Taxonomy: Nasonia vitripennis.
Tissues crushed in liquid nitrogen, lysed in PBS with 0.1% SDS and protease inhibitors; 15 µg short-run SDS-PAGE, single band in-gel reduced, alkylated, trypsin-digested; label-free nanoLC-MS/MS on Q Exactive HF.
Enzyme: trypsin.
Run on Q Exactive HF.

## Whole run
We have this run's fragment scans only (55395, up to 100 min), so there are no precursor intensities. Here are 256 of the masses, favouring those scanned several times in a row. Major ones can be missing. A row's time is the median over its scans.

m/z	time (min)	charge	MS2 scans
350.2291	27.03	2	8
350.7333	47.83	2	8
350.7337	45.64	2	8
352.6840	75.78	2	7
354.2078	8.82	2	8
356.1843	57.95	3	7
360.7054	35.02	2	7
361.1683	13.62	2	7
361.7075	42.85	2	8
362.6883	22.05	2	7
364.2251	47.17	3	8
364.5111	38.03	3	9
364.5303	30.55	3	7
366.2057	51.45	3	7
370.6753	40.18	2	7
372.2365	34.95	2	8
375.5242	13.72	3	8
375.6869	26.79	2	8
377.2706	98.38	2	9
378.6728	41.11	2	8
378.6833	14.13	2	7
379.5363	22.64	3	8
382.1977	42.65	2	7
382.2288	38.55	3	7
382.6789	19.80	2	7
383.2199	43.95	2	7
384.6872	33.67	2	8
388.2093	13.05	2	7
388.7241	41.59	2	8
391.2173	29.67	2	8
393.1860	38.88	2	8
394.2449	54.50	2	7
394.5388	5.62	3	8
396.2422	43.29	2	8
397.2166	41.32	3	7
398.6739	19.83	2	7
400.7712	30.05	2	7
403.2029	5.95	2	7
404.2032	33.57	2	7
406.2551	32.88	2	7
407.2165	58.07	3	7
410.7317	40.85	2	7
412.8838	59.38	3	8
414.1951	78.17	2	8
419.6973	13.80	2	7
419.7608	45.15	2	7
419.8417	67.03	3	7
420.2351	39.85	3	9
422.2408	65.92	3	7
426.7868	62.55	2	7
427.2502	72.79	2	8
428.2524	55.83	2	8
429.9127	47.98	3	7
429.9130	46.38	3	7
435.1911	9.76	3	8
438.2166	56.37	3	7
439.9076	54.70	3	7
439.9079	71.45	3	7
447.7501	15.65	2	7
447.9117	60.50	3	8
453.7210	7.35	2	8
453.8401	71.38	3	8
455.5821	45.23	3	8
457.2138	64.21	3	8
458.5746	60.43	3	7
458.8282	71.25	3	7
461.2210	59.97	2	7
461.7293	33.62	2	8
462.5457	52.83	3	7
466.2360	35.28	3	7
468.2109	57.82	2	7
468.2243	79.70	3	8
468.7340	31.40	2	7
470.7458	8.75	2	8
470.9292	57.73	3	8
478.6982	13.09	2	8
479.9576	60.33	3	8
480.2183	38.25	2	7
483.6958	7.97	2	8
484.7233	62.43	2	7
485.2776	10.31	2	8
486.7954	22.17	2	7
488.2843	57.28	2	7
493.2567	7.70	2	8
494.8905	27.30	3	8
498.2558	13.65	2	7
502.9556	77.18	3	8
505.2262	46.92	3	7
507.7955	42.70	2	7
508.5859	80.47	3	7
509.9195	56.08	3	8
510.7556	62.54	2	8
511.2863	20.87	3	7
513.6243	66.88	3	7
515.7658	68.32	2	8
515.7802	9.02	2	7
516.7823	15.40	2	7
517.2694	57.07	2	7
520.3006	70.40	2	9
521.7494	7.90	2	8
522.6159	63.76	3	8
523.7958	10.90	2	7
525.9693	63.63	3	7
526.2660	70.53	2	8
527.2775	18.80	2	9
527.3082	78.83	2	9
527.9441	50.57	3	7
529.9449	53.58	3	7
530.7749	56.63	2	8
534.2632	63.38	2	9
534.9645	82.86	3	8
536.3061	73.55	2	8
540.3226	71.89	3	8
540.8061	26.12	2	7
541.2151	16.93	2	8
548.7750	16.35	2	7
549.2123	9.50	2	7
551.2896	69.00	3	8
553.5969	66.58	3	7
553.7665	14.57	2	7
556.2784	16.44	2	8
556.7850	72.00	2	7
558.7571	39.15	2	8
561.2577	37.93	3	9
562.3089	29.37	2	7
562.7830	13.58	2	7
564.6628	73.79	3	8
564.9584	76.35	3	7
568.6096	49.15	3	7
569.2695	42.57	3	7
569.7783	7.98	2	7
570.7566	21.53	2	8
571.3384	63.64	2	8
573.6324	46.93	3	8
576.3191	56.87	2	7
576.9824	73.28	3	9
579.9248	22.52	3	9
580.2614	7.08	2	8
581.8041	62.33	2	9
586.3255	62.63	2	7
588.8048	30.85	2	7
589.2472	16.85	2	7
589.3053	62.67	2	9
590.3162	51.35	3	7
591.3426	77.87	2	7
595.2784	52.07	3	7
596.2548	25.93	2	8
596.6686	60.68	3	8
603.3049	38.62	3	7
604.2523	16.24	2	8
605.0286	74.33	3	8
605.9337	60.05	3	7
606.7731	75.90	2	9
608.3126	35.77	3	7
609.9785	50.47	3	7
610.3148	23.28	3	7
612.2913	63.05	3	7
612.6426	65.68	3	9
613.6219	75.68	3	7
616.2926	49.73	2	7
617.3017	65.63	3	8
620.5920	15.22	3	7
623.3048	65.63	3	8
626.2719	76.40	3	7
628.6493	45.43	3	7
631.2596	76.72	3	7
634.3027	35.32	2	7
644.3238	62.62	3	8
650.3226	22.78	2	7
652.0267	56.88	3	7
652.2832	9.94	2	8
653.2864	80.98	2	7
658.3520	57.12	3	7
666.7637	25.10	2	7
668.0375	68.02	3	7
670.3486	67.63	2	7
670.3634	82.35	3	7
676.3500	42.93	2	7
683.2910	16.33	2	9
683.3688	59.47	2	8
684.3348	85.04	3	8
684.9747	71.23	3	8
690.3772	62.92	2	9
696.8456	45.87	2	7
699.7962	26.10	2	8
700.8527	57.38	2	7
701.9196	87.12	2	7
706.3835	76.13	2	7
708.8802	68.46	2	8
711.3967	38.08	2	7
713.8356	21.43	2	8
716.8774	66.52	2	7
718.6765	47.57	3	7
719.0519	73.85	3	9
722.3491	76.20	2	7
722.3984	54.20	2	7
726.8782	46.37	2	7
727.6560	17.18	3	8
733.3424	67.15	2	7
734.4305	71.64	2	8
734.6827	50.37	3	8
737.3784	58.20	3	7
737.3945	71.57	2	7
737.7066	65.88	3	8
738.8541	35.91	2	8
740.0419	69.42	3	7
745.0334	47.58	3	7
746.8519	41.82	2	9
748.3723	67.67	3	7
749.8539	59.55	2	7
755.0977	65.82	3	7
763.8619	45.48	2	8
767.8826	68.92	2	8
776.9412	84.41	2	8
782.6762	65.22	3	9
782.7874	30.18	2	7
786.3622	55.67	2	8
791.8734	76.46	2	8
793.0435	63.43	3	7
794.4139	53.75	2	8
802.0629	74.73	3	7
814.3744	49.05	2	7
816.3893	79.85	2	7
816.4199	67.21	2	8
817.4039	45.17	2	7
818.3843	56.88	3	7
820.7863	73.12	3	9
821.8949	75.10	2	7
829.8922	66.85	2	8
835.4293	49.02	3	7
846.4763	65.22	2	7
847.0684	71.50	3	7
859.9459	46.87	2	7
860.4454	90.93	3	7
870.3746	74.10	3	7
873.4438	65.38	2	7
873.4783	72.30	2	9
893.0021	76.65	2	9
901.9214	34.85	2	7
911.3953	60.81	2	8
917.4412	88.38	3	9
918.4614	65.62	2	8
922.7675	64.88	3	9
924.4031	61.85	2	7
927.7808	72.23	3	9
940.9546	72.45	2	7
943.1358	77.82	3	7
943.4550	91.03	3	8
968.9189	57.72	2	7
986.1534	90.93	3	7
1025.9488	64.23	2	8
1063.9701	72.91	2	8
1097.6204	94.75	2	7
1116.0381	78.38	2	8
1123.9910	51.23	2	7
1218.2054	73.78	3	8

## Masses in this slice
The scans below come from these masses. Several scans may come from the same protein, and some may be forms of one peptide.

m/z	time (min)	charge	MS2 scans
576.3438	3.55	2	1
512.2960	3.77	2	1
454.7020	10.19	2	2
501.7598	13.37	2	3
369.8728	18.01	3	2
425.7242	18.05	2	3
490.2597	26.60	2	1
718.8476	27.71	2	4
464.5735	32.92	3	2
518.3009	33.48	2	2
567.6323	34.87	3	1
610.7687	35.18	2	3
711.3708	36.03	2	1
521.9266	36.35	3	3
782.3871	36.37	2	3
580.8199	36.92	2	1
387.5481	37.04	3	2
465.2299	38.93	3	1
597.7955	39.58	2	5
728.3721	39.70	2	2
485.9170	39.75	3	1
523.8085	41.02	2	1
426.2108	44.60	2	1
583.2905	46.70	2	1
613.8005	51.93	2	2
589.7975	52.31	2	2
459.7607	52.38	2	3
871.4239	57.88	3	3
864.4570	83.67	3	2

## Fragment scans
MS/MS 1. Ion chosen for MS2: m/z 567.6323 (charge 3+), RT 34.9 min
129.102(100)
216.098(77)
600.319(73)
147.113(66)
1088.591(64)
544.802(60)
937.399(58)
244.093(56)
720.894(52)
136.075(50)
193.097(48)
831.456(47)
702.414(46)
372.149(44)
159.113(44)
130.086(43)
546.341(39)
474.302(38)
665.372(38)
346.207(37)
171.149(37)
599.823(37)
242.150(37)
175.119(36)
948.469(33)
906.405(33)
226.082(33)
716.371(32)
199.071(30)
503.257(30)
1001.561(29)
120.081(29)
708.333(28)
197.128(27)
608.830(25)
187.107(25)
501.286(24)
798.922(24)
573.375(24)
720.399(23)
Peptide: NEQLQSGLEEVKAQK
Estimated probability: 0.99
Ion assignments:
ion	m/z
y1-H2O	129.102
y1-NH3	130.086
y1	147.113
a2	216.098
b2-H2O	226.082
internal QL	242.150
b2	244.093
y3	346.207
b3	372.149
y4	474.302
y9²⁺	501.286
y10²⁺	544.802
y5	573.375
y11-H2O²⁺	599.823
y11-NH3²⁺	600.319
y11²⁺	608.830
y12²⁺	665.372
y6	702.414
y13-H2O²⁺	720.399
y13-NH3²⁺	720.894
y7	831.456
y9	1001.561
y10	1088.591

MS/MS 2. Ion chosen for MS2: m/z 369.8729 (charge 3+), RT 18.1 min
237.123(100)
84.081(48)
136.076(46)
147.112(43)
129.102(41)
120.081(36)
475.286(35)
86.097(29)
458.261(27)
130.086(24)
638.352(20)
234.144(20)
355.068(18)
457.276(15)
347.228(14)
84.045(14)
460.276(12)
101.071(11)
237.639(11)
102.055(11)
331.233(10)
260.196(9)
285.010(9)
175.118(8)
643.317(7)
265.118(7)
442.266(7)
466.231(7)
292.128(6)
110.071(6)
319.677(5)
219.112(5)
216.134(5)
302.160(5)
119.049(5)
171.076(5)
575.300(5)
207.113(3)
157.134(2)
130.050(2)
Peptide: KKDFEEALK
Estimated probability: 0.99
Ion assignments:
ion	m/z
immonium E-H2O	84.045
immonium K-NH3	84.081
immonium L/I	86.097
immonium E	102.055
immonium F	120.081
b2²⁺	129.102
y1-NH3	130.086
y1	147.112
y2	260.196
y3	331.233
y4-H2O	442.266
y4	460.276

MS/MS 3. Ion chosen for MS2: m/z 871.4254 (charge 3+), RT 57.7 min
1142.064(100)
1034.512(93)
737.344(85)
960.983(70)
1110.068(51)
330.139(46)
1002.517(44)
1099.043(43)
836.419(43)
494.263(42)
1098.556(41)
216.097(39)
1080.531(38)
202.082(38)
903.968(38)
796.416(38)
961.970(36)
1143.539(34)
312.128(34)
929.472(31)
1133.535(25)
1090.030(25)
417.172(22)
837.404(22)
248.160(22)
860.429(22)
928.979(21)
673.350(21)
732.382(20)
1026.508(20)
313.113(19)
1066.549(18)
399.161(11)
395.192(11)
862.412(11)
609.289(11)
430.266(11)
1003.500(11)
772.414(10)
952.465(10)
Peptide: NSQSQFNSQGALRNPFVGADVM[Oxidation]TK
Estimated probability: 0.99
Ion assignments:
ion	m/z
b2	202.082
internal SQ	216.097
y2	248.160
b3-H2O	312.128
b3-NH3	313.113
b3	330.139
y3	395.192
b4-H2O	399.161
b4	417.172
y4-CH4SO	430.266
y4	494.263
y5	609.289
y7-CH4SO	673.350
y13²⁺	732.382
y7	737.344
y8-CH4SO	772.414
y15²⁺	796.416
y8	836.419
y16²⁺	860.429
y17²⁺	903.968
y18-CH4SO²⁺	928.979
y18-NH3²⁺	952.465
y18²⁺	960.983
y19-CH4SO²⁺	1002.517
y19²⁺	1034.512
y20-CH4SO²⁺	1066.549
y10	1080.531
y20-NH3²⁺	1090.030
y20²⁺	1098.556
y21-CH4SO²⁺	1110.068
y21-NH3²⁺	1133.535
y21²⁺	1142.064

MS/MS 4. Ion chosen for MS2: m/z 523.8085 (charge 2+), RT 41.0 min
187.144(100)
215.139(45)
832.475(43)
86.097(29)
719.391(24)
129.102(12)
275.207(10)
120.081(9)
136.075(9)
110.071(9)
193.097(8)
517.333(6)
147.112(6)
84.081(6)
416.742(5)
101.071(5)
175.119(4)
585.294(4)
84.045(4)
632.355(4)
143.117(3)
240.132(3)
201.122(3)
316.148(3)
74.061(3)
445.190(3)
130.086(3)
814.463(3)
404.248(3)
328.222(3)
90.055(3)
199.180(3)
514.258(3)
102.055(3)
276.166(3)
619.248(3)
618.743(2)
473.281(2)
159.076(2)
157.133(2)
Peptide: TLLSDIEKK
Estimated probability: 0.99
Ion assignments:
ion	m/z
a1	74.061
immonium E-H2O	84.045
immonium K-NH3	84.081
immonium L/I	86.097
immonium E	102.055
y1-H2O	129.102
y1-NH3	130.086
y1	147.112
a2	187.144
internal LS	201.122
b2	215.139
y2	275.207
internal LSD	316.148
b3	328.222
y3	404.248
y7²⁺	416.742
internal SDIE	445.190
y8²⁺	473.281
y4	517.333
y5	632.355
y6	719.391
y7-H2O	814.463
y7	832.475

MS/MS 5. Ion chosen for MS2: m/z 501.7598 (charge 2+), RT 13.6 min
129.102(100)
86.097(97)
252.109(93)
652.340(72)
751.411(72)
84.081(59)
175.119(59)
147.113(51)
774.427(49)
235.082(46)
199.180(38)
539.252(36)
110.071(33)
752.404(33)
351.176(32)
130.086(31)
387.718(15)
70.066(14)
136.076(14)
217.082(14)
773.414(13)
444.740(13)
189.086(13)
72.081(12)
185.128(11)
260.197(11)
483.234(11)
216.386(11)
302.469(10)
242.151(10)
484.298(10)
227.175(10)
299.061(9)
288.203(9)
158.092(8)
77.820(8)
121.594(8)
Peptide: NHVLYSNR
Estimated probability: 0.99
Ion assignments:
ion	m/z
immonium V	72.081
immonium L/I	86.097
immonium H	110.071
immonium Y	136.076
y1-NH3	158.092
y1	175.119
b2-NH3	235.082
b2	252.109
b3	351.176
y7²⁺	444.740
y4	539.252
y5	652.340
y6	751.411

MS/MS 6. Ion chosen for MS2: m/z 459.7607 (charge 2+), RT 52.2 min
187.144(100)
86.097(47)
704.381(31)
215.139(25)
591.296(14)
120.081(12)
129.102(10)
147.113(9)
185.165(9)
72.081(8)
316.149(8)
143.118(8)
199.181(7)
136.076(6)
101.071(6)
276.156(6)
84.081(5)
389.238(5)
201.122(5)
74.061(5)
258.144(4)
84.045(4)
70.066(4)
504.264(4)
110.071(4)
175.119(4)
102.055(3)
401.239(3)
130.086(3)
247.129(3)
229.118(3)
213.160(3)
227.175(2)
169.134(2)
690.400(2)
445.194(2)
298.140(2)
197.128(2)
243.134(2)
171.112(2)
Against scan 4, this peptide measures about 128.10 Da lighter. Shared peaks include scan 4's b2 and y1. Moved by the same mass: that scan's y3 to 276.156 (y2 here), y4 to 389.238 (y3 here), y5 to 504.264 (y4 here), y6 to 591.296 (y5 here), y7 to 704.381 (y6 here).
Peptide: TLLSDIEK
Estimated probability: 0.99
Ion assignments:
ion	m/z
a1	74.061
immonium E-H2O	84.045
immonium K-NH3	84.081
immonium L/I	86.097
immonium E	102.055
y1-H2O	129.102
y1-NH3	130.086
y1	147.113
a2	187.144
b2-H2O	197.128
internal LL-CO	199.181
internal LS	201.122
b2	215.139
internal LL	227.175
internal DI	229.118
internal IE	243.134
y2-H2O	258.144
y2	276.156
internal LSD-H2O	298.140
internal LSD	316.149
y3	389.238
internal SDIE	445.194
y4	504.264
y5	591.296
y6	704.381

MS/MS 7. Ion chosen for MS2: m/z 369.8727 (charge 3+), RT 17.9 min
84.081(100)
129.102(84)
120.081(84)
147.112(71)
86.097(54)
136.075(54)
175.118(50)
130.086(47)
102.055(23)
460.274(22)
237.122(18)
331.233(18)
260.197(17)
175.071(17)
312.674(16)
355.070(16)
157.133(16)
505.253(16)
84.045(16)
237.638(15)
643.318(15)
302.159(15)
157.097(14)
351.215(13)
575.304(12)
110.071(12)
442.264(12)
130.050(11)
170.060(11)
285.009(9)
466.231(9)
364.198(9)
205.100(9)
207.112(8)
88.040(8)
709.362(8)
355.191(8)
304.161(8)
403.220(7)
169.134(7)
The same precursor as scan 2 and at about the same time. Recurring here: that scan's b2²⁺, y1, y2, y3 and y4.
Peptide: KKDFEEALK
Estimated probability: 0.99
Ion assignments:
ion	m/z
immonium E-H2O	84.045
immonium K-NH3	84.081
immonium L/I	86.097
immonium D	88.040
immonium E	102.055
immonium F	120.081
b2²⁺	129.102
y1-NH3	130.086
y1	147.112
y2	260.197
y3	331.233
precursor-NH3³⁺	364.198
y4-H2O	442.264
y4	460.274

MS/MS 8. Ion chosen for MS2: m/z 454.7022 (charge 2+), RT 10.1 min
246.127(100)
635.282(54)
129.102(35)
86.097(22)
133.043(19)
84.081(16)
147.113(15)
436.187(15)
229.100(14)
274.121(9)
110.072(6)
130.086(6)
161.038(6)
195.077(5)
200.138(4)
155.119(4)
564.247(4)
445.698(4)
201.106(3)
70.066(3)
Peptide: C[Carbamidomethyl]IAQC[Carbamidomethyl]EK
Estimated probability: 0.99
Ion assignments:
ion	m/z
immonium K-NH3	84.081
immonium L/I	86.097
y1-H2O	129.102
y1-NH3	130.086
a1	133.043
y1	147.113
a2	246.127
b2	274.121
y3	436.187
precursor-H2O²⁺	445.698
y4	564.247
y5	635.282

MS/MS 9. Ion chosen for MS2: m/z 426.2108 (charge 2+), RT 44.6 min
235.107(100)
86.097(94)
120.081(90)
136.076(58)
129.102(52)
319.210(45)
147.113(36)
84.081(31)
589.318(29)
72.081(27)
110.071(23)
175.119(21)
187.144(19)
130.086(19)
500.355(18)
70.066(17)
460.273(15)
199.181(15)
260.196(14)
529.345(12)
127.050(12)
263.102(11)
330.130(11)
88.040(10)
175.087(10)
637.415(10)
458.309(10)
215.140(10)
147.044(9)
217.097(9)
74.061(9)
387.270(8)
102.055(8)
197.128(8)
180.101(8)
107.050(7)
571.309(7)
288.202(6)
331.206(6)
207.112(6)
Compared with scan 7, the neutral mass is about 256.19 Da lighter. The peaks in common include that scan's y1, y2 and y4.
Peptide: DFEEALK
Estimated probability: 0.98
Ion assignments:
ion	m/z
immonium K-NH3	84.081
immonium L/I	86.097
a1	88.040
immonium E	102.055
immonium F	120.081
y1-H2O	129.102
y1-NH3	130.086
y1	147.113
a2	235.107
y2	260.196
b2	263.102
internal EEA	330.130
y4	460.273
y5-H2O	571.309
y5	589.318

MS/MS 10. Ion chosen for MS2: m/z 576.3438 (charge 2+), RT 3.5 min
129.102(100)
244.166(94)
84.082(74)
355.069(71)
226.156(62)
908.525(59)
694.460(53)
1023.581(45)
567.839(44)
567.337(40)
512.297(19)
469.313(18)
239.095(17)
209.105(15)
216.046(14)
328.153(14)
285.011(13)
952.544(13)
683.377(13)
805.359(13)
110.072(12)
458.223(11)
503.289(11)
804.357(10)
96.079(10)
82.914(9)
Peptide: KAEEPKPKPK
Estimated probability: 0.99
Ion assignments:
ion	m/z
immonium K-NH3	84.082
y1-H2O	129.102
y2-H2O	226.156
y2	244.166
b4	458.223
y4	469.313
b9²⁺	503.289
y9²⁺	512.297
precursor-H2O²⁺	567.337
precursor-H2O²⁺ 13C	567.839
b6	683.377
y6	694.460
b8	908.525
y8	952.544
y9	1023.581

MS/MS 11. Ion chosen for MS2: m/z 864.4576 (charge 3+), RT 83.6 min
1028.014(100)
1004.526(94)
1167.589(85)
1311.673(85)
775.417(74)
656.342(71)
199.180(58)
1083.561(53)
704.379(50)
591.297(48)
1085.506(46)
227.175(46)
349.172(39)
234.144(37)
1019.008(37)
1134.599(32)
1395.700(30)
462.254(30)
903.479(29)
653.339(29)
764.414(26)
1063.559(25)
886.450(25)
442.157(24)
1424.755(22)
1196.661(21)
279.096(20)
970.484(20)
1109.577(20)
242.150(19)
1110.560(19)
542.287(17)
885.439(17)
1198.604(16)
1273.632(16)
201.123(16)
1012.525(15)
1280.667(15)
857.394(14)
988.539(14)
Peptide: LLAENKLDDAIDIYTQAIEIDSK
Estimated probability: 0.99
Ion assignments:
ion	m/z
a2	199.180
b2	227.175
y2	234.144
y3	349.172
y4	462.254
b10²⁺	542.287
y5	591.297
b12²⁺	656.342
y6	704.379
y7	775.417
y8-NH3	886.450
y8	903.479
y9	1004.526
b9	1012.525
b10	1083.561
y10	1167.589
b11	1196.661
y11	1280.667
b12	1311.673
y12	1395.700
b13	1424.755
Further peaks fit a co-eluting peptide: KQQDVIYLLENIAGELPNQHLR (3+), giving y6 764.414, b8 988.539, y9 1063.559, y10 1134.599

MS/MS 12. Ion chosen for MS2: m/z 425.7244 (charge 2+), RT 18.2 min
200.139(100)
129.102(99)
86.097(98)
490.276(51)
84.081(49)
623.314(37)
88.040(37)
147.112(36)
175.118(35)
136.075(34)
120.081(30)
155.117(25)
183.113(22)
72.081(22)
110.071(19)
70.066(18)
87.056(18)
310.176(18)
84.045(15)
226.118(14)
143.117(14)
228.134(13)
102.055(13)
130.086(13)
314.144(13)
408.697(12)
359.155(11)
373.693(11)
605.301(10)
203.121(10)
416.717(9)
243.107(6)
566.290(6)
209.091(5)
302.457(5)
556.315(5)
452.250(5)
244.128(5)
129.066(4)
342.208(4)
Peptide: NLGNAAYK
Estimated probability: 0.99
Ion assignments:
ion	m/z
immonium K-NH3	84.081
immonium L/I	86.097
a1	87.056
y1-H2O	129.102
y1-NH3	130.086
immonium Y	136.075
y1	147.112
a2	200.139
b2	228.134
internal GNA	243.107
y2	310.176
internal GNAA	314.144
precursor-H2O²⁺	416.717
y4	452.250
y5	566.290
y6	623.314

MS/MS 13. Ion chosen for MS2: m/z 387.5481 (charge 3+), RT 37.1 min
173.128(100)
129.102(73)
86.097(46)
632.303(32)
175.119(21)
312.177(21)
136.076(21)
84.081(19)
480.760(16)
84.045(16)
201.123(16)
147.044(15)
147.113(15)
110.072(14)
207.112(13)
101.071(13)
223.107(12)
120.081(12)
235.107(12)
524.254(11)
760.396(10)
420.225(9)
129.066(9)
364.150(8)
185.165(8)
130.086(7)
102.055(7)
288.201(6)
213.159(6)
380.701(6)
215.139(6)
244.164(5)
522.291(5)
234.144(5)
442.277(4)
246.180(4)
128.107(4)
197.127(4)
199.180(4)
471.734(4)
Peptide: TVSLKPDWSK
Estimated probability: 0.99
Ion assignments:
ion	m/z
immonium K-NH3	84.081
immonium L/I	86.097
y1-H2O	129.102
y1-NH3	130.086
y1	147.113
a2	173.128
b2	201.123
y2	234.144
y6²⁺	380.701
y3	420.225
y8²⁺	480.760
y5	632.303
y6	760.396

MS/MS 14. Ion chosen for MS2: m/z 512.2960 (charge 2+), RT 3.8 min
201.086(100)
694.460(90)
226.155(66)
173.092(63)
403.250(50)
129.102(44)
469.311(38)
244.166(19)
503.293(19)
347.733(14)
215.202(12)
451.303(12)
Against scan 10, the neutral mass is about 128.10 Da lighter. Shared peaks include scan 10's y2, y4 and y6.
Peptide: AEEPKPKPK
Estimated probability: 0.99
Ion assignments:
ion	m/z
y1-H2O	129.102
a2	173.092
b2	201.086
y2-H2O	226.155
y2	244.166
y6²⁺	347.733
y7-H2O²⁺	403.250
y4-H2O	451.303
y4	469.311
precursor-H2O²⁺	503.293
y6	694.460

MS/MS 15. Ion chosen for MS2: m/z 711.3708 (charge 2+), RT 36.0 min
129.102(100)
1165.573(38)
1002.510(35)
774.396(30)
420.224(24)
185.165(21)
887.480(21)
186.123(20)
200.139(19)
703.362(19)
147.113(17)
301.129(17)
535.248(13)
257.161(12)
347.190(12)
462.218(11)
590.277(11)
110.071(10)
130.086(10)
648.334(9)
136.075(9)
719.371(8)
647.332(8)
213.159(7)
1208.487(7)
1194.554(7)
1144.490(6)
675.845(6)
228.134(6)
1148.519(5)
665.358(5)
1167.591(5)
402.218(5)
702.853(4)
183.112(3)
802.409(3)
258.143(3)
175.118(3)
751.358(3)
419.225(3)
Peptide: AGKYDLALQDAEK
Estimated probability: 0.99
Ion assignments:
ion	m/z
y1-H2O	129.102
y1-NH3	130.086
immonium Y	136.075
y1	147.113
internal GK	186.123
b3	257.161
y2-H2O	258.143
y3	347.190
b4-H2O	402.218
b4	420.224
y4	462.218
b5	535.248
y5	590.277
y11²⁺	647.332
b6	648.334
y12²⁺	675.845
precursor-NH3²⁺	702.853
y6	703.362
b7	719.371
y7	774.396
y8	887.480
y9	1002.510
y10	1165.573

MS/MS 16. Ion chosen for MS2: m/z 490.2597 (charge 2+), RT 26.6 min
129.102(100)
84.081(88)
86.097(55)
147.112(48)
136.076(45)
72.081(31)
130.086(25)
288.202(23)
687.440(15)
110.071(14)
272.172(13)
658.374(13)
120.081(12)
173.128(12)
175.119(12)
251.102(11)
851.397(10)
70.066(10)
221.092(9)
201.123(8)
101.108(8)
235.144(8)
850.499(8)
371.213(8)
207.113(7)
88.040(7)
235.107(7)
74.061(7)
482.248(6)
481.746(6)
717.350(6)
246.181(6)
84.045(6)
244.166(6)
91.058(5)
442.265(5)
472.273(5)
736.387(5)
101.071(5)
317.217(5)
Peptide: KDFEEALK
Estimated probability: 0.90
Ion assignments:
ion	m/z
immonium E-H2O	84.045
immonium K-NH3	84.081
immonium L/I	86.097
immonium D	88.040
a1	101.108
immonium F	120.081
y1-H2O	129.102
y1-NH3	130.086
y1	147.112
y4-H2O	442.265
precursor-NH3²⁺	481.746
precursor-NH3²⁺ 13C	482.248
y6	736.387

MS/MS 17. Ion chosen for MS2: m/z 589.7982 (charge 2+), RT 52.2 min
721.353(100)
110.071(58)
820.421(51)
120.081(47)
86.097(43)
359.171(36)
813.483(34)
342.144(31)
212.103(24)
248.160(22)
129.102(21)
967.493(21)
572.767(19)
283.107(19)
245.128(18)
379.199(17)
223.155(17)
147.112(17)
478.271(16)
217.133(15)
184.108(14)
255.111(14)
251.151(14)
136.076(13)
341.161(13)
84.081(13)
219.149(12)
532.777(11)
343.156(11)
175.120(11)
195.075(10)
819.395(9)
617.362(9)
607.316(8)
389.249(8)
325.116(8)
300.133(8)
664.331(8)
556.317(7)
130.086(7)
Peptide: NPFVGADVMTK
Estimated probability: 0.99
Ion assignments:
ion	m/z
immonium K-NH3	84.081
immonium F	120.081
y1-H2O	129.102
y1-NH3	130.086
y1	147.112
a2	184.108
b2-NH3	195.075
b2	212.103
internal PF-CO	217.133
internal PF	245.128
y2	248.160
b3-H2O	341.161
b3-NH3	342.144
b3	359.171
y3	379.199
y4	478.271
y10²⁺	532.777
y6	664.331
y7	721.353
y8	820.421
y9	967.493
Further peaks fit a co-eluting peptide: HLEINPDHPVIDTLR (3+), giving y1 175.120, b2 251.151, y3 389.249, b5 607.316, y5 617.362, y7 813.483, b7 819.395

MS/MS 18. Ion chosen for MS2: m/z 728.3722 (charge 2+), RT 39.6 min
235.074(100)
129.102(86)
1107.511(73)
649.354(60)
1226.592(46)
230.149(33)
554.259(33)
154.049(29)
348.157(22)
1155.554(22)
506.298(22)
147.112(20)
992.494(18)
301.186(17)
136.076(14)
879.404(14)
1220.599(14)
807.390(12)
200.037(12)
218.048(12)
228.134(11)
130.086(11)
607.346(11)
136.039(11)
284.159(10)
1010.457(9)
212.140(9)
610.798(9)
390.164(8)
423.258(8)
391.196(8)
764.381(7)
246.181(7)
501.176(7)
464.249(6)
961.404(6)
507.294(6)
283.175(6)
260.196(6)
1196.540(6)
Peptide: TKAYLDDPEYIK
Estimated probability: 0.99
Ion assignments:
ion	m/z
y1-H2O	129.102
y1-NH3	130.086
immonium Y	136.076
y1	147.112
b2-H2O	212.140
b2	230.149
y2	260.196
b3-H2O	283.175
b3-NH3	284.159
b3	301.186
internal PEY	390.164
y3	423.258
b4	464.249
y5	649.354
y6	764.381
b7	807.390
y7	879.404
y8	992.494
y9	1155.554
b10	1196.540
y10	1226.592
Further peaks fit a co-eluting peptide: SM[Oxidation]LPC[Carbamidomethyl]QDTPYVK (2+), giving b2 235.074, y2 246.181, b3 348.157, y4 506.298, y5 607.346, y8 1010.457, y9 1107.511, y10 1220.599

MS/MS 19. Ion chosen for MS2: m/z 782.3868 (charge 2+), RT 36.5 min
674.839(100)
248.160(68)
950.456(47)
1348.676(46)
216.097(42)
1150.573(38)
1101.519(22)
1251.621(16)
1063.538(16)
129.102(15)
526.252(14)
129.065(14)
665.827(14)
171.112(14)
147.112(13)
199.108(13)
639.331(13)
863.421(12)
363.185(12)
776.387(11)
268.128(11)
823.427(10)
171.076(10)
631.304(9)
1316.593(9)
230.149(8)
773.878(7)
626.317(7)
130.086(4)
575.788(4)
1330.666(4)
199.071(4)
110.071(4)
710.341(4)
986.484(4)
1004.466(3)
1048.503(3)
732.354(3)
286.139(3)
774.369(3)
Peptide: TNPTSLSSHLYDTK
Estimated probability: 0.99
Ion assignments:
ion	m/z
immonium H	110.071
y1-H2O	129.102
y1-NH3	130.086
y1	147.112
internal PT-CO	171.112
b2-NH3	199.071
internal PT	199.108
b2	216.097
y2-H2O	230.149
y2	248.160
internal PTS-H2O	268.128
internal PTS	286.139
y3	363.185
y4	526.252
y10²⁺	575.788
y11²⁺	626.317
y5	639.331
y12-H2O²⁺	665.827
y12²⁺	674.839
precursor-NH3²⁺	773.878
y6	776.387
y7	863.421
y8	950.456
y9	1063.538
y10	1150.573
y11	1251.621
b12	1316.593
y12-H2O	1330.666
y12	1348.676

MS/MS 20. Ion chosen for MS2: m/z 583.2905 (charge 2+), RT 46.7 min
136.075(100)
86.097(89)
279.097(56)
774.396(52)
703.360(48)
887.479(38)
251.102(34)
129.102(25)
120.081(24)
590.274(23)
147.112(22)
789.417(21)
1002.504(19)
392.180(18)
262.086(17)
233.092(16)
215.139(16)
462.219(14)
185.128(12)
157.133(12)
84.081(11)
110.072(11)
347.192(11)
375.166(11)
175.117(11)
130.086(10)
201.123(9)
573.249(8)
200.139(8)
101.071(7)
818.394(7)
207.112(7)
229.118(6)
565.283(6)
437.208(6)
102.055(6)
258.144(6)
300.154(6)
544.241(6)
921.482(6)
Relative to scan 15, the neutral mass is about 256.16 Da lighter. Recurring here: scan 15's y1, y3, y4, y5, y6, y7, y8 and y9. Moved by the same mass: scan 15's b6 to 392.180 (b3 here).
Peptide: YDLALQDAEK
Estimated probability: 0.99
Ion assignments:
ion	m/z
immonium K-NH3	84.081
immonium L/I	86.097
immonium Q	101.071
immonium E	102.055
y1-H2O	129.102
y1-NH3	130.086
immonium Y	136.075
y1	147.112
internal LA-CO	157.133
internal LA	185.128
internal DL-CO	201.123
internal DL	229.118
a2	251.102
y2-H2O	258.144
b2	279.097
internal DLA	300.154
y3	347.192
b3	392.180
y4	462.219
y5-NH3	573.249
y5	590.274
y6	703.360
y7	774.396
y8	887.479
y9	1002.504

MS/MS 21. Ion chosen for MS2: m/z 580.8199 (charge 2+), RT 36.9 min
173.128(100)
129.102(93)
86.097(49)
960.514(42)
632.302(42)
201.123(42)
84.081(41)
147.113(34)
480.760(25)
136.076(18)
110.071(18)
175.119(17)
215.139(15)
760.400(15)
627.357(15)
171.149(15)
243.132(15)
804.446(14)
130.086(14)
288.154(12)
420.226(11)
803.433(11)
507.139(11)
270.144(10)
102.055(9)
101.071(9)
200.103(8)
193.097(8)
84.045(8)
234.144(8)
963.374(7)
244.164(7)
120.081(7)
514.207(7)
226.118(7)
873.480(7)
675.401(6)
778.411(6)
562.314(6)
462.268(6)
Same neutral mass as scan 13, in a different charge state and at about the same time. Recurring here: scan 13's b2, y1, y2, y3, y5, y6 and y8²⁺.
Peptide: TVSLKPDWSK
Estimated probability: 0.99
Ion assignments:
ion	m/z
immonium K-NH3	84.081
immonium L/I	86.097
y1-H2O	129.102
y1-NH3	130.086
y1	147.113
a2	173.128
b2	201.123
y2	234.144
b3-H2O	270.144
b3	288.154
y3	420.226
y8²⁺	480.760
y5	632.302
y6	760.400
y7	873.480
y8	960.514

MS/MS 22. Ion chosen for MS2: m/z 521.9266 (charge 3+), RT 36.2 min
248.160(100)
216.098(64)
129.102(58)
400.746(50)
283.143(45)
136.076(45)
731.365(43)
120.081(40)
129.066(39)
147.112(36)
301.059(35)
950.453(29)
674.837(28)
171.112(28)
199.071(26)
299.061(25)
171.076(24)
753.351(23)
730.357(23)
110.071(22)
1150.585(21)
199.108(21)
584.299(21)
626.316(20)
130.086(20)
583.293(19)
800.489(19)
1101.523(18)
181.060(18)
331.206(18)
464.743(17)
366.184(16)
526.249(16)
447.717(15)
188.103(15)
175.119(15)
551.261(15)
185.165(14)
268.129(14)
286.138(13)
Same neutral mass as scan 19, in a different charge state and at about the same time. Shared peaks include that scan's b2, y1, y2, y4, y8, y10, y11²⁺ and y12²⁺.
Peptide: TNPTSLSSHLYDTK
Estimated probability: 0.99
Ion assignments:
ion	m/z
immonium H	110.071
y1-H2O	129.102
y1-NH3	130.086
immonium Y	136.076
y1	147.112
a2	188.103
b2-NH3	199.071
b2	216.098
y2	248.160
internal PTS-H2O	268.129
internal PTS	286.138
y4	526.249
y11²⁺	626.316
y12²⁺	674.837
y8	950.453
y10	1150.585

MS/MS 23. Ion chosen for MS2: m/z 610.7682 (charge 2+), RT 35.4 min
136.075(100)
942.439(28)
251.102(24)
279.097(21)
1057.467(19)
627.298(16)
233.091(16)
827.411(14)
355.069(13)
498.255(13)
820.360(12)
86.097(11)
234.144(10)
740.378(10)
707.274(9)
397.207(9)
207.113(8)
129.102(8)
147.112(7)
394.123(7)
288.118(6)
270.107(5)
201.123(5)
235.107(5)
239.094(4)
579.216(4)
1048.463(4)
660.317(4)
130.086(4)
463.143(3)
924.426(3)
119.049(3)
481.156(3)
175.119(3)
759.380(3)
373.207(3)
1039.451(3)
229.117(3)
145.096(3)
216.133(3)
Peptide: YDDSIETYSK
Estimated probability: 0.99
Ion assignments:
ion	m/z
immonium L/I	86.097
y1-H2O	129.102
y1-NH3	130.086
immonium Y	136.075
y1	147.112
internal SI	201.123
y2-H2O	216.133
y2	234.144
a2	251.102
b2	279.097
b3	394.123
y3	397.207
b4-H2O	463.143
b4	481.156
y4	498.255
y5	627.298
y6	740.378
y7	827.411
y8-H2O	924.426
y8	942.439
y9-H2O	1039.451
y9	1057.467
Further peaks fit a co-eluting peptide: ATDILQEC[Carbamidomethyl]DR (2+), giving y1 175.119, b3 288.118, y4 579.216, y5 707.274, y6 820.360, y8 1048.463

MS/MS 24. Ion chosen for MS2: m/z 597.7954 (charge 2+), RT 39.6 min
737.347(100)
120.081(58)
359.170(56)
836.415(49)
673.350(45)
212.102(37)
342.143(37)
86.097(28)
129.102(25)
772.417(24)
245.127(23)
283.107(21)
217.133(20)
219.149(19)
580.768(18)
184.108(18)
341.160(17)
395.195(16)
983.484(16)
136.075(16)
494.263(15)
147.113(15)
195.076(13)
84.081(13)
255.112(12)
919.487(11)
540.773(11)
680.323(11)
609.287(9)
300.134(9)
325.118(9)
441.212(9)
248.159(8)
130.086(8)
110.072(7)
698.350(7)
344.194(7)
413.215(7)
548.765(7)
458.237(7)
Compared with scan 17, this peptide measures about 15.99 Da heavier. The peaks in common include that scan's b2, b3, y1 and y2. Moved by the same mass: that scan's y3 to 395.195, y4 to 494.263, y6 to 680.323, y7 to 737.347, y8 to 836.415.
Peptide: NPFVGADVM[Oxidation]TK
Estimated probability: 0.99
Ion assignments:
ion	m/z
immonium K-NH3	84.081
immonium F	120.081
y1-H2O	129.102
y1-NH3	130.086
y1	147.113
a2	184.108
b2-NH3	195.076
b2	212.102
internal PF-CO	217.133
internal PF	245.127
y2	248.159
b3-H2O	341.160
b3-NH3	342.143
internal PFV	344.194
b3	359.170
y3	395.195
b4-NH3	441.212
b4	458.237
y4	494.263
y10²⁺	540.773
y5	609.287
y7-CH4SO	673.350
y6	680.323
y7	737.347
y8-CH4SO	772.417
y8	836.415
y9-CH4SO	919.487
y9	983.484

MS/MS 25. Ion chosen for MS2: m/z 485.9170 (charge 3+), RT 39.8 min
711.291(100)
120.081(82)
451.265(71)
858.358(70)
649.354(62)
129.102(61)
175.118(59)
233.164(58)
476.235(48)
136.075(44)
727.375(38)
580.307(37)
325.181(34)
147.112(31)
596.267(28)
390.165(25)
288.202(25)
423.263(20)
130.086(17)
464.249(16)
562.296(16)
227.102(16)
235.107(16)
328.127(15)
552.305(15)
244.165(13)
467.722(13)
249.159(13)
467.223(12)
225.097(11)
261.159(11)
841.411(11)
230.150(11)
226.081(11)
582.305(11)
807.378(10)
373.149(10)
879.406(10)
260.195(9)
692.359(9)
Same neutral mass as scan 18, in a different charge state and at about the same time. The peaks in common include that scan's b2, b4, b7, y1, y2, y3, y5 and y7.
Peptide: TKAYLDDPEYIK
Estimated probability: 0.99
Ion assignments:
ion	m/z
y1-H2O	129.102
y1-NH3	130.086
immonium Y	136.075
y1	147.112
b2	230.150
y2	260.195
y5²⁺	325.181
internal PEY	390.165
y3	423.263
b4	464.249
y4	552.305
y5	649.354
b6	692.359
b7	807.378
y7	879.406

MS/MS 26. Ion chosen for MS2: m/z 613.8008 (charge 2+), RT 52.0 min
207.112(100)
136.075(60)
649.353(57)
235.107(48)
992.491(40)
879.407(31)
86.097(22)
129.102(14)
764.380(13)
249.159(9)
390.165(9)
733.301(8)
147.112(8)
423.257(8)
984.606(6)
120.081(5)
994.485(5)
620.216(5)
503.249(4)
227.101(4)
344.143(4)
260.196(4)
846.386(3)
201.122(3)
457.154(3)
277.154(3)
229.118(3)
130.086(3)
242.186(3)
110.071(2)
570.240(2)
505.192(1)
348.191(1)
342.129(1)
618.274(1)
Relative to scan 25, this peptide measures about 229.14 Da lighter. The peaks in common include that scan's y1, y2, y3, y5 and y7. Moved by the same mass: scan 25's b4 to 235.107 (b2 here).
Peptide: AYLDDPEYIK
Estimated probability: 0.99
Ion assignments:
ion	m/z
immonium L/I	86.097
y1-H2O	129.102
y1-NH3	130.086
immonium Y	136.075
y1	147.112
internal LD-CO	201.122
a2	207.112
internal PE	227.101
internal LD	229.118
b2	235.107
y2-H2O	242.186
internal YL-CO	249.159
y2	260.196
internal YL	277.154
internal DPE	342.129
internal LDD	344.143
b3	348.191
internal PEY	390.165
y3	423.257
internal DDPE	457.154
internal PEYI	503.249
internal DPEY	505.192
y5	649.353
y6	764.380
y7	879.407
y8	992.491

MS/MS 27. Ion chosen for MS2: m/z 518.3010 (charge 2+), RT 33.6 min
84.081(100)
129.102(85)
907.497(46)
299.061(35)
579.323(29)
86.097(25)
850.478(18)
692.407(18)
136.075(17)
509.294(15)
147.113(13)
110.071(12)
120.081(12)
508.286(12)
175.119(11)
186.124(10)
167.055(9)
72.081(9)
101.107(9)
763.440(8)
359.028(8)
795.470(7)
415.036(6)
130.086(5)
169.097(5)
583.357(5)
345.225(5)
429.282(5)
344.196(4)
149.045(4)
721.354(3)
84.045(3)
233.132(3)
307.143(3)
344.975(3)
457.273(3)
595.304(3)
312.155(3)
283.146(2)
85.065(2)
Peptide: KGSALAYLGR
Estimated probability: 0.99
Ion assignments:
ion	m/z
immonium K-NH3	84.081
immonium L/I	86.097
a1	101.107
immonium Y	136.075
b2-NH3	169.097
y1	175.119
b2	186.124
b4	344.196
y3	345.225
a5	429.282
b5	457.273
y4	508.286
precursor-H2O²⁺	509.294
y5	579.323
y6	692.407
y7	763.440
y8	850.478
y9	907.497

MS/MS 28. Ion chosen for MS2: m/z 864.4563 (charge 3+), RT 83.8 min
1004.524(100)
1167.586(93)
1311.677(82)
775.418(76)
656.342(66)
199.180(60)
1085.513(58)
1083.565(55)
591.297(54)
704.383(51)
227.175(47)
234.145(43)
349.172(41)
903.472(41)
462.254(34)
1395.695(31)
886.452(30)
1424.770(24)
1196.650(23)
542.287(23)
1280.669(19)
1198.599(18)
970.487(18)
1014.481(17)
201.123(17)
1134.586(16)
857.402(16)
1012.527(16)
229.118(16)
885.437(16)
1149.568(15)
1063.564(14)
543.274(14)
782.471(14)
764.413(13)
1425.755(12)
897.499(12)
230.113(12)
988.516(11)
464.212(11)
Same precursor as scan 11 and at about the same time. Shared peaks include scan 11's y5, y6, y7, y8, y9, y10, y11 and y12.
Peptide: LLAENKLDDAIDIYTQAIEIDSK
Estimated probability: 0.99
Ion assignments:
ion	m/z
a2	199.180
internal LD-CO	201.123
b2	227.175
internal LD	229.118
internal TQ	230.113
y2	234.145
y3	349.172
y4	462.254
internal YTQA	464.212
b10²⁺	542.287
y5	591.297
b12²⁺	656.342
y6	704.383
y7	775.418
b7	782.471
y8-NH3	886.452
b8	897.499
y8	903.472
y9	1004.524
b9	1012.527
b10	1083.565
y10-H2O	1149.568
y10	1167.586
b11	1196.650
y11	1280.669
b12	1311.677
y12	1395.695
b13	1424.770

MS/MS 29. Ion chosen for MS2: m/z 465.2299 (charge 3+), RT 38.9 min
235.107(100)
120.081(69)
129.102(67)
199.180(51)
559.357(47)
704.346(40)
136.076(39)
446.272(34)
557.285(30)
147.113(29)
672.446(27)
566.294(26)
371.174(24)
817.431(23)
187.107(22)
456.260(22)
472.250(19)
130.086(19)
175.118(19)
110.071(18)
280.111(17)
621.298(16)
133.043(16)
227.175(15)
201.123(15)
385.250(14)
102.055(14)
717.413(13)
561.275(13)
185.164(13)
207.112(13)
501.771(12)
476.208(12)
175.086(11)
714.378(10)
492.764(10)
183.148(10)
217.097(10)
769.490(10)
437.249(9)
Peptide: DFEEALKHYNK
Estimated probability: 0.99
Ion assignments:
ion	m/z
immonium E	102.055
immonium H	110.071
immonium F	120.081
y1-H2O	129.102
y1-NH3	130.086
immonium Y	136.076
y1	147.113
a2	235.107
y7²⁺	437.249
y8-H2O²⁺	492.764
y8²⁺	501.771
y9-H2O²⁺	557.285
y4	561.275
y9²⁺	566.294
Further peaks fit a co-eluting peptide: C[Carbamidomethyl]PIIAVTR (2+), giving y1 175.118, b3 371.174, y4 446.272, y5 559.357, y7 769.490

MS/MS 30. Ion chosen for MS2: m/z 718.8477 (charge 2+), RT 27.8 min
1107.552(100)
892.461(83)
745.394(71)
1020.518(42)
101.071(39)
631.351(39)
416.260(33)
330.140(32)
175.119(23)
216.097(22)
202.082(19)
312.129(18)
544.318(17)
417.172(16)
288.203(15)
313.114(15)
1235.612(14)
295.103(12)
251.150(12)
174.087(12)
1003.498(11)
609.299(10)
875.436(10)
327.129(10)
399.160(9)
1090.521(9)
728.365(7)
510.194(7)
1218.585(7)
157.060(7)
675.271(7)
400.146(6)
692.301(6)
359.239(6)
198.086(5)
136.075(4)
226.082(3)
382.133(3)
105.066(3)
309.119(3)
Relative to scan 3, this peptide measures about 1175.57 Da lighter. Shared peaks include scan 3's b2, b3 and b4.
Peptide: NSQSQFNSQGALR
Estimated probability: 0.99
Ion assignments:
ion	m/z
immonium Q	101.071
a2	174.087
y1	175.119
internal SQ-H2O	198.086
b2	202.082
internal SQ	216.097
y2	288.203
b3-H2O	312.129
b3-NH3	313.114
b3	330.140
y3	359.239
b4-H2O	399.160
b4-NH3	400.146
y4	416.260
b4	417.172
y5	544.318
y11-H2O²⁺	609.299
y6	631.351
b6-NH3	675.271
b6	692.301
y7-NH3	728.365
y7	745.394
y8-NH3	875.436
y8	892.461
y9-NH3	1003.498
y9	1020.518
y10-NH3	1090.521
y10	1107.552
y11-NH3	1218.585
y11	1235.612

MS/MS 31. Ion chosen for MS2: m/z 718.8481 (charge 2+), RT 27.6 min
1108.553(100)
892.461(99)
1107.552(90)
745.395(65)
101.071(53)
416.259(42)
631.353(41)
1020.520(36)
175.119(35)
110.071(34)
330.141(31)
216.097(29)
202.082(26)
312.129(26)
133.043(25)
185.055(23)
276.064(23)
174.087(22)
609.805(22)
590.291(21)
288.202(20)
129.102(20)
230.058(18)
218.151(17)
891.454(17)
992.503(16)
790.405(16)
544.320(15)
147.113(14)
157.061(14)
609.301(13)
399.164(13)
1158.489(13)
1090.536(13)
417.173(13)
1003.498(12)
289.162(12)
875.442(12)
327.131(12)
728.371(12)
The same precursor as scan 30 and at about the same time. Shared peaks include scan 30's y2, y4, y5, y6, y7, y8, y9 and y10.
Peptide: NSQSQFNSQGALR
Estimated probability: 0.99
Ion assignments:
ion	m/z
immonium Q	101.071
a2	174.087
y1	175.119
b2-NH3	185.055
b2	202.082
internal SQ	216.097
y2	288.202
b3-H2O	312.129
b3	330.141
b4-H2O	399.164
y4	416.259
b4	417.173
y5	544.320
y11-H2O²⁺	609.301
y6	631.353
y7-NH3	728.371
y7	745.395
y8-NH3	875.442
y8	892.461
y9-NH3	1003.498
y9	1020.520
y10-NH3	1090.536
y10	1107.552
y10 13C	1108.553

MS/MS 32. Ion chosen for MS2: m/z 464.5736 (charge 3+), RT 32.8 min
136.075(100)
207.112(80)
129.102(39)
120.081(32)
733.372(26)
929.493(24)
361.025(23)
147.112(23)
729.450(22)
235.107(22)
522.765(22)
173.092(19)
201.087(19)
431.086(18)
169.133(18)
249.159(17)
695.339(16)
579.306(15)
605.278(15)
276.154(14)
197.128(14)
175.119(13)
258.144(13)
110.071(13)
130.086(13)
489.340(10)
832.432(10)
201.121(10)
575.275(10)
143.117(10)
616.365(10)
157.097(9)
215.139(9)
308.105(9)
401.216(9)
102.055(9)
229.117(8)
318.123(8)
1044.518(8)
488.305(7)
Peptide: AYIDPVKAEEEK
Estimated probability: 0.99
Ion assignments:
ion	m/z
immonium E	102.055
y1-H2O	129.102
y1-NH3	130.086
immonium Y	136.075
y1	147.112
internal PV-CO	169.133
internal AE-CO	173.092
internal PV	197.128
internal AE	201.087
internal ID-CO	201.121
a2	207.112
internal ID	229.117
b2	235.107
y2-H2O	258.144
y2	276.154
y9²⁺	522.765
y10²⁺	579.306
y5	605.278
y6	733.372
y7	832.432
y8	929.493
y9	1044.518

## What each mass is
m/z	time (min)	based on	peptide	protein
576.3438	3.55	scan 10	KAEEPKPKPK	Stress-induced-phosphoprotein 1 (A0A7M7G5E0)
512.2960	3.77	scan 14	AEEPKPKPK	Stress-induced-phosphoprotein 1 (A0A7M7G5E0)
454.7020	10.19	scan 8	C[Carbamidomethyl]IAQC[Carbamidomethyl]EK	Stress-induced-phosphoprotein 1 (A0A7M7G5E0)
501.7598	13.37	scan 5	NHVLYSNR	Stress-induced-phosphoprotein 1 (A0A7M7G5E0)
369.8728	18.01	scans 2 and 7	KKDFEEALK	Stress-induced-phosphoprotein 1 (A0A7M7G5E0)
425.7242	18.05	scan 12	NLGNAAYK	Stress-induced-phosphoprotein 1 (A0A7M7G5E0)
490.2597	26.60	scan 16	KDFEEALK	Stress-induced-phosphoprotein 1 (A0A7M7G5E0)
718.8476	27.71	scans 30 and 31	NSQSQFNSQGALR	Stress-induced-phosphoprotein 1 (A0A7M7G5E0)
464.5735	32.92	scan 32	AYIDPVKAEEEK	Stress-induced-phosphoprotein 1 (A0A7M7G5E0)
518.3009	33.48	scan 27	KGSALAYLGR	Stress-induced-phosphoprotein 1 (A0A7M7G5E0)
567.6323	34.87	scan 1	NEQLQSGLEEVKAQK	Stress-induced-phosphoprotein 1 (A0A7M7G5E0)
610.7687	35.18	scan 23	YDDSIETYSK	Stress-induced-phosphoprotein 1 (A0A7M7G5E0)
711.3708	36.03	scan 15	AGKYDLALQDAEK	Stress-induced-phosphoprotein 1 (A0A7M7G5E0)
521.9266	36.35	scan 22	TNPTSLSSHLYDTK	Stress-induced-phosphoprotein 1 (A0A7M7G5E0)
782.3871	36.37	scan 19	TNPTSLSSHLYDTK	Stress-induced-phosphoprotein 1 (A0A7M7G5E0)
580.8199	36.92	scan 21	TVSLKPDWSK	Stress-induced-phosphoprotein 1 (A0A7M7G5E0)
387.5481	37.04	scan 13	TVSLKPDWSK	Stress-induced-phosphoprotein 1 (A0A7M7G5E0)
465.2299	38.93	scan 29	DFEEALKHYNK	Stress-induced-phosphoprotein 1 (A0A7M7G5E0)
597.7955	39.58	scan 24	NPFVGADVM[Oxidation]TK	Stress-induced-phosphoprotein 1 (A0A7M7G5E0)
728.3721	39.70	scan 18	TKAYLDDPEYIK	Stress-induced-phosphoprotein 1 (A0A7M7G5E0)
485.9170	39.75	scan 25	TKAYLDDPEYIK	Stress-induced-phosphoprotein 1 (A0A7M7G5E0)
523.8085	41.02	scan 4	TLLSDIEKK	Stress-induced-phosphoprotein 1 (A0A7M7G5E0)
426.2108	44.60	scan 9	DFEEALK	Stress-induced-phosphoprotein 1 (A0A7M7G5E0)
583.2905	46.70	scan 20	YDLALQDAEK	Stress-induced-phosphoprotein 1 (A0A7M7G5E0)
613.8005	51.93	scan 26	AYLDDPEYIK	Stress-induced-phosphoprotein 1 (A0A7M7G5E0)
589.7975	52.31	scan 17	NPFVGADVMTK	Stress-induced-phosphoprotein 1 (A0A7M7G5E0)
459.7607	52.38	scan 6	TLLSDIEK	Stress-induced-phosphoprotein 1 (A0A7M7G5E0)
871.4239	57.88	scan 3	NSQSQFNSQGALRNPFVGADVM[Oxidation]TK	Stress-induced-phosphoprotein 1 (A0A7M7G5E0)
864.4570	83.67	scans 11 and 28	LLAENKLDDAIDIYTQAIEIDSK	Stress-induced-phosphoprotein 1 (A0A7M7G5E0)

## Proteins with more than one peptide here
- Scans 1, 2, 3, 4, 5, 6, 7, 8, 9, 10, 11, 12, 13, 14, 15, 16, 17, 18, 19, 20, 21, 22, 23, 24, 25, 26, 27, 28, 29, 30, 31 and 32: 25 peptides of Stress-induced-phosphoprotein 1 (100119701, A0A7M7G5E0). These scans cover residues 14-44, 51-73, 78-97, 105-143, 150-161, 168-181, 213-222, 239-259, 287-293, 346-354 and 362-373 of its 549 residues.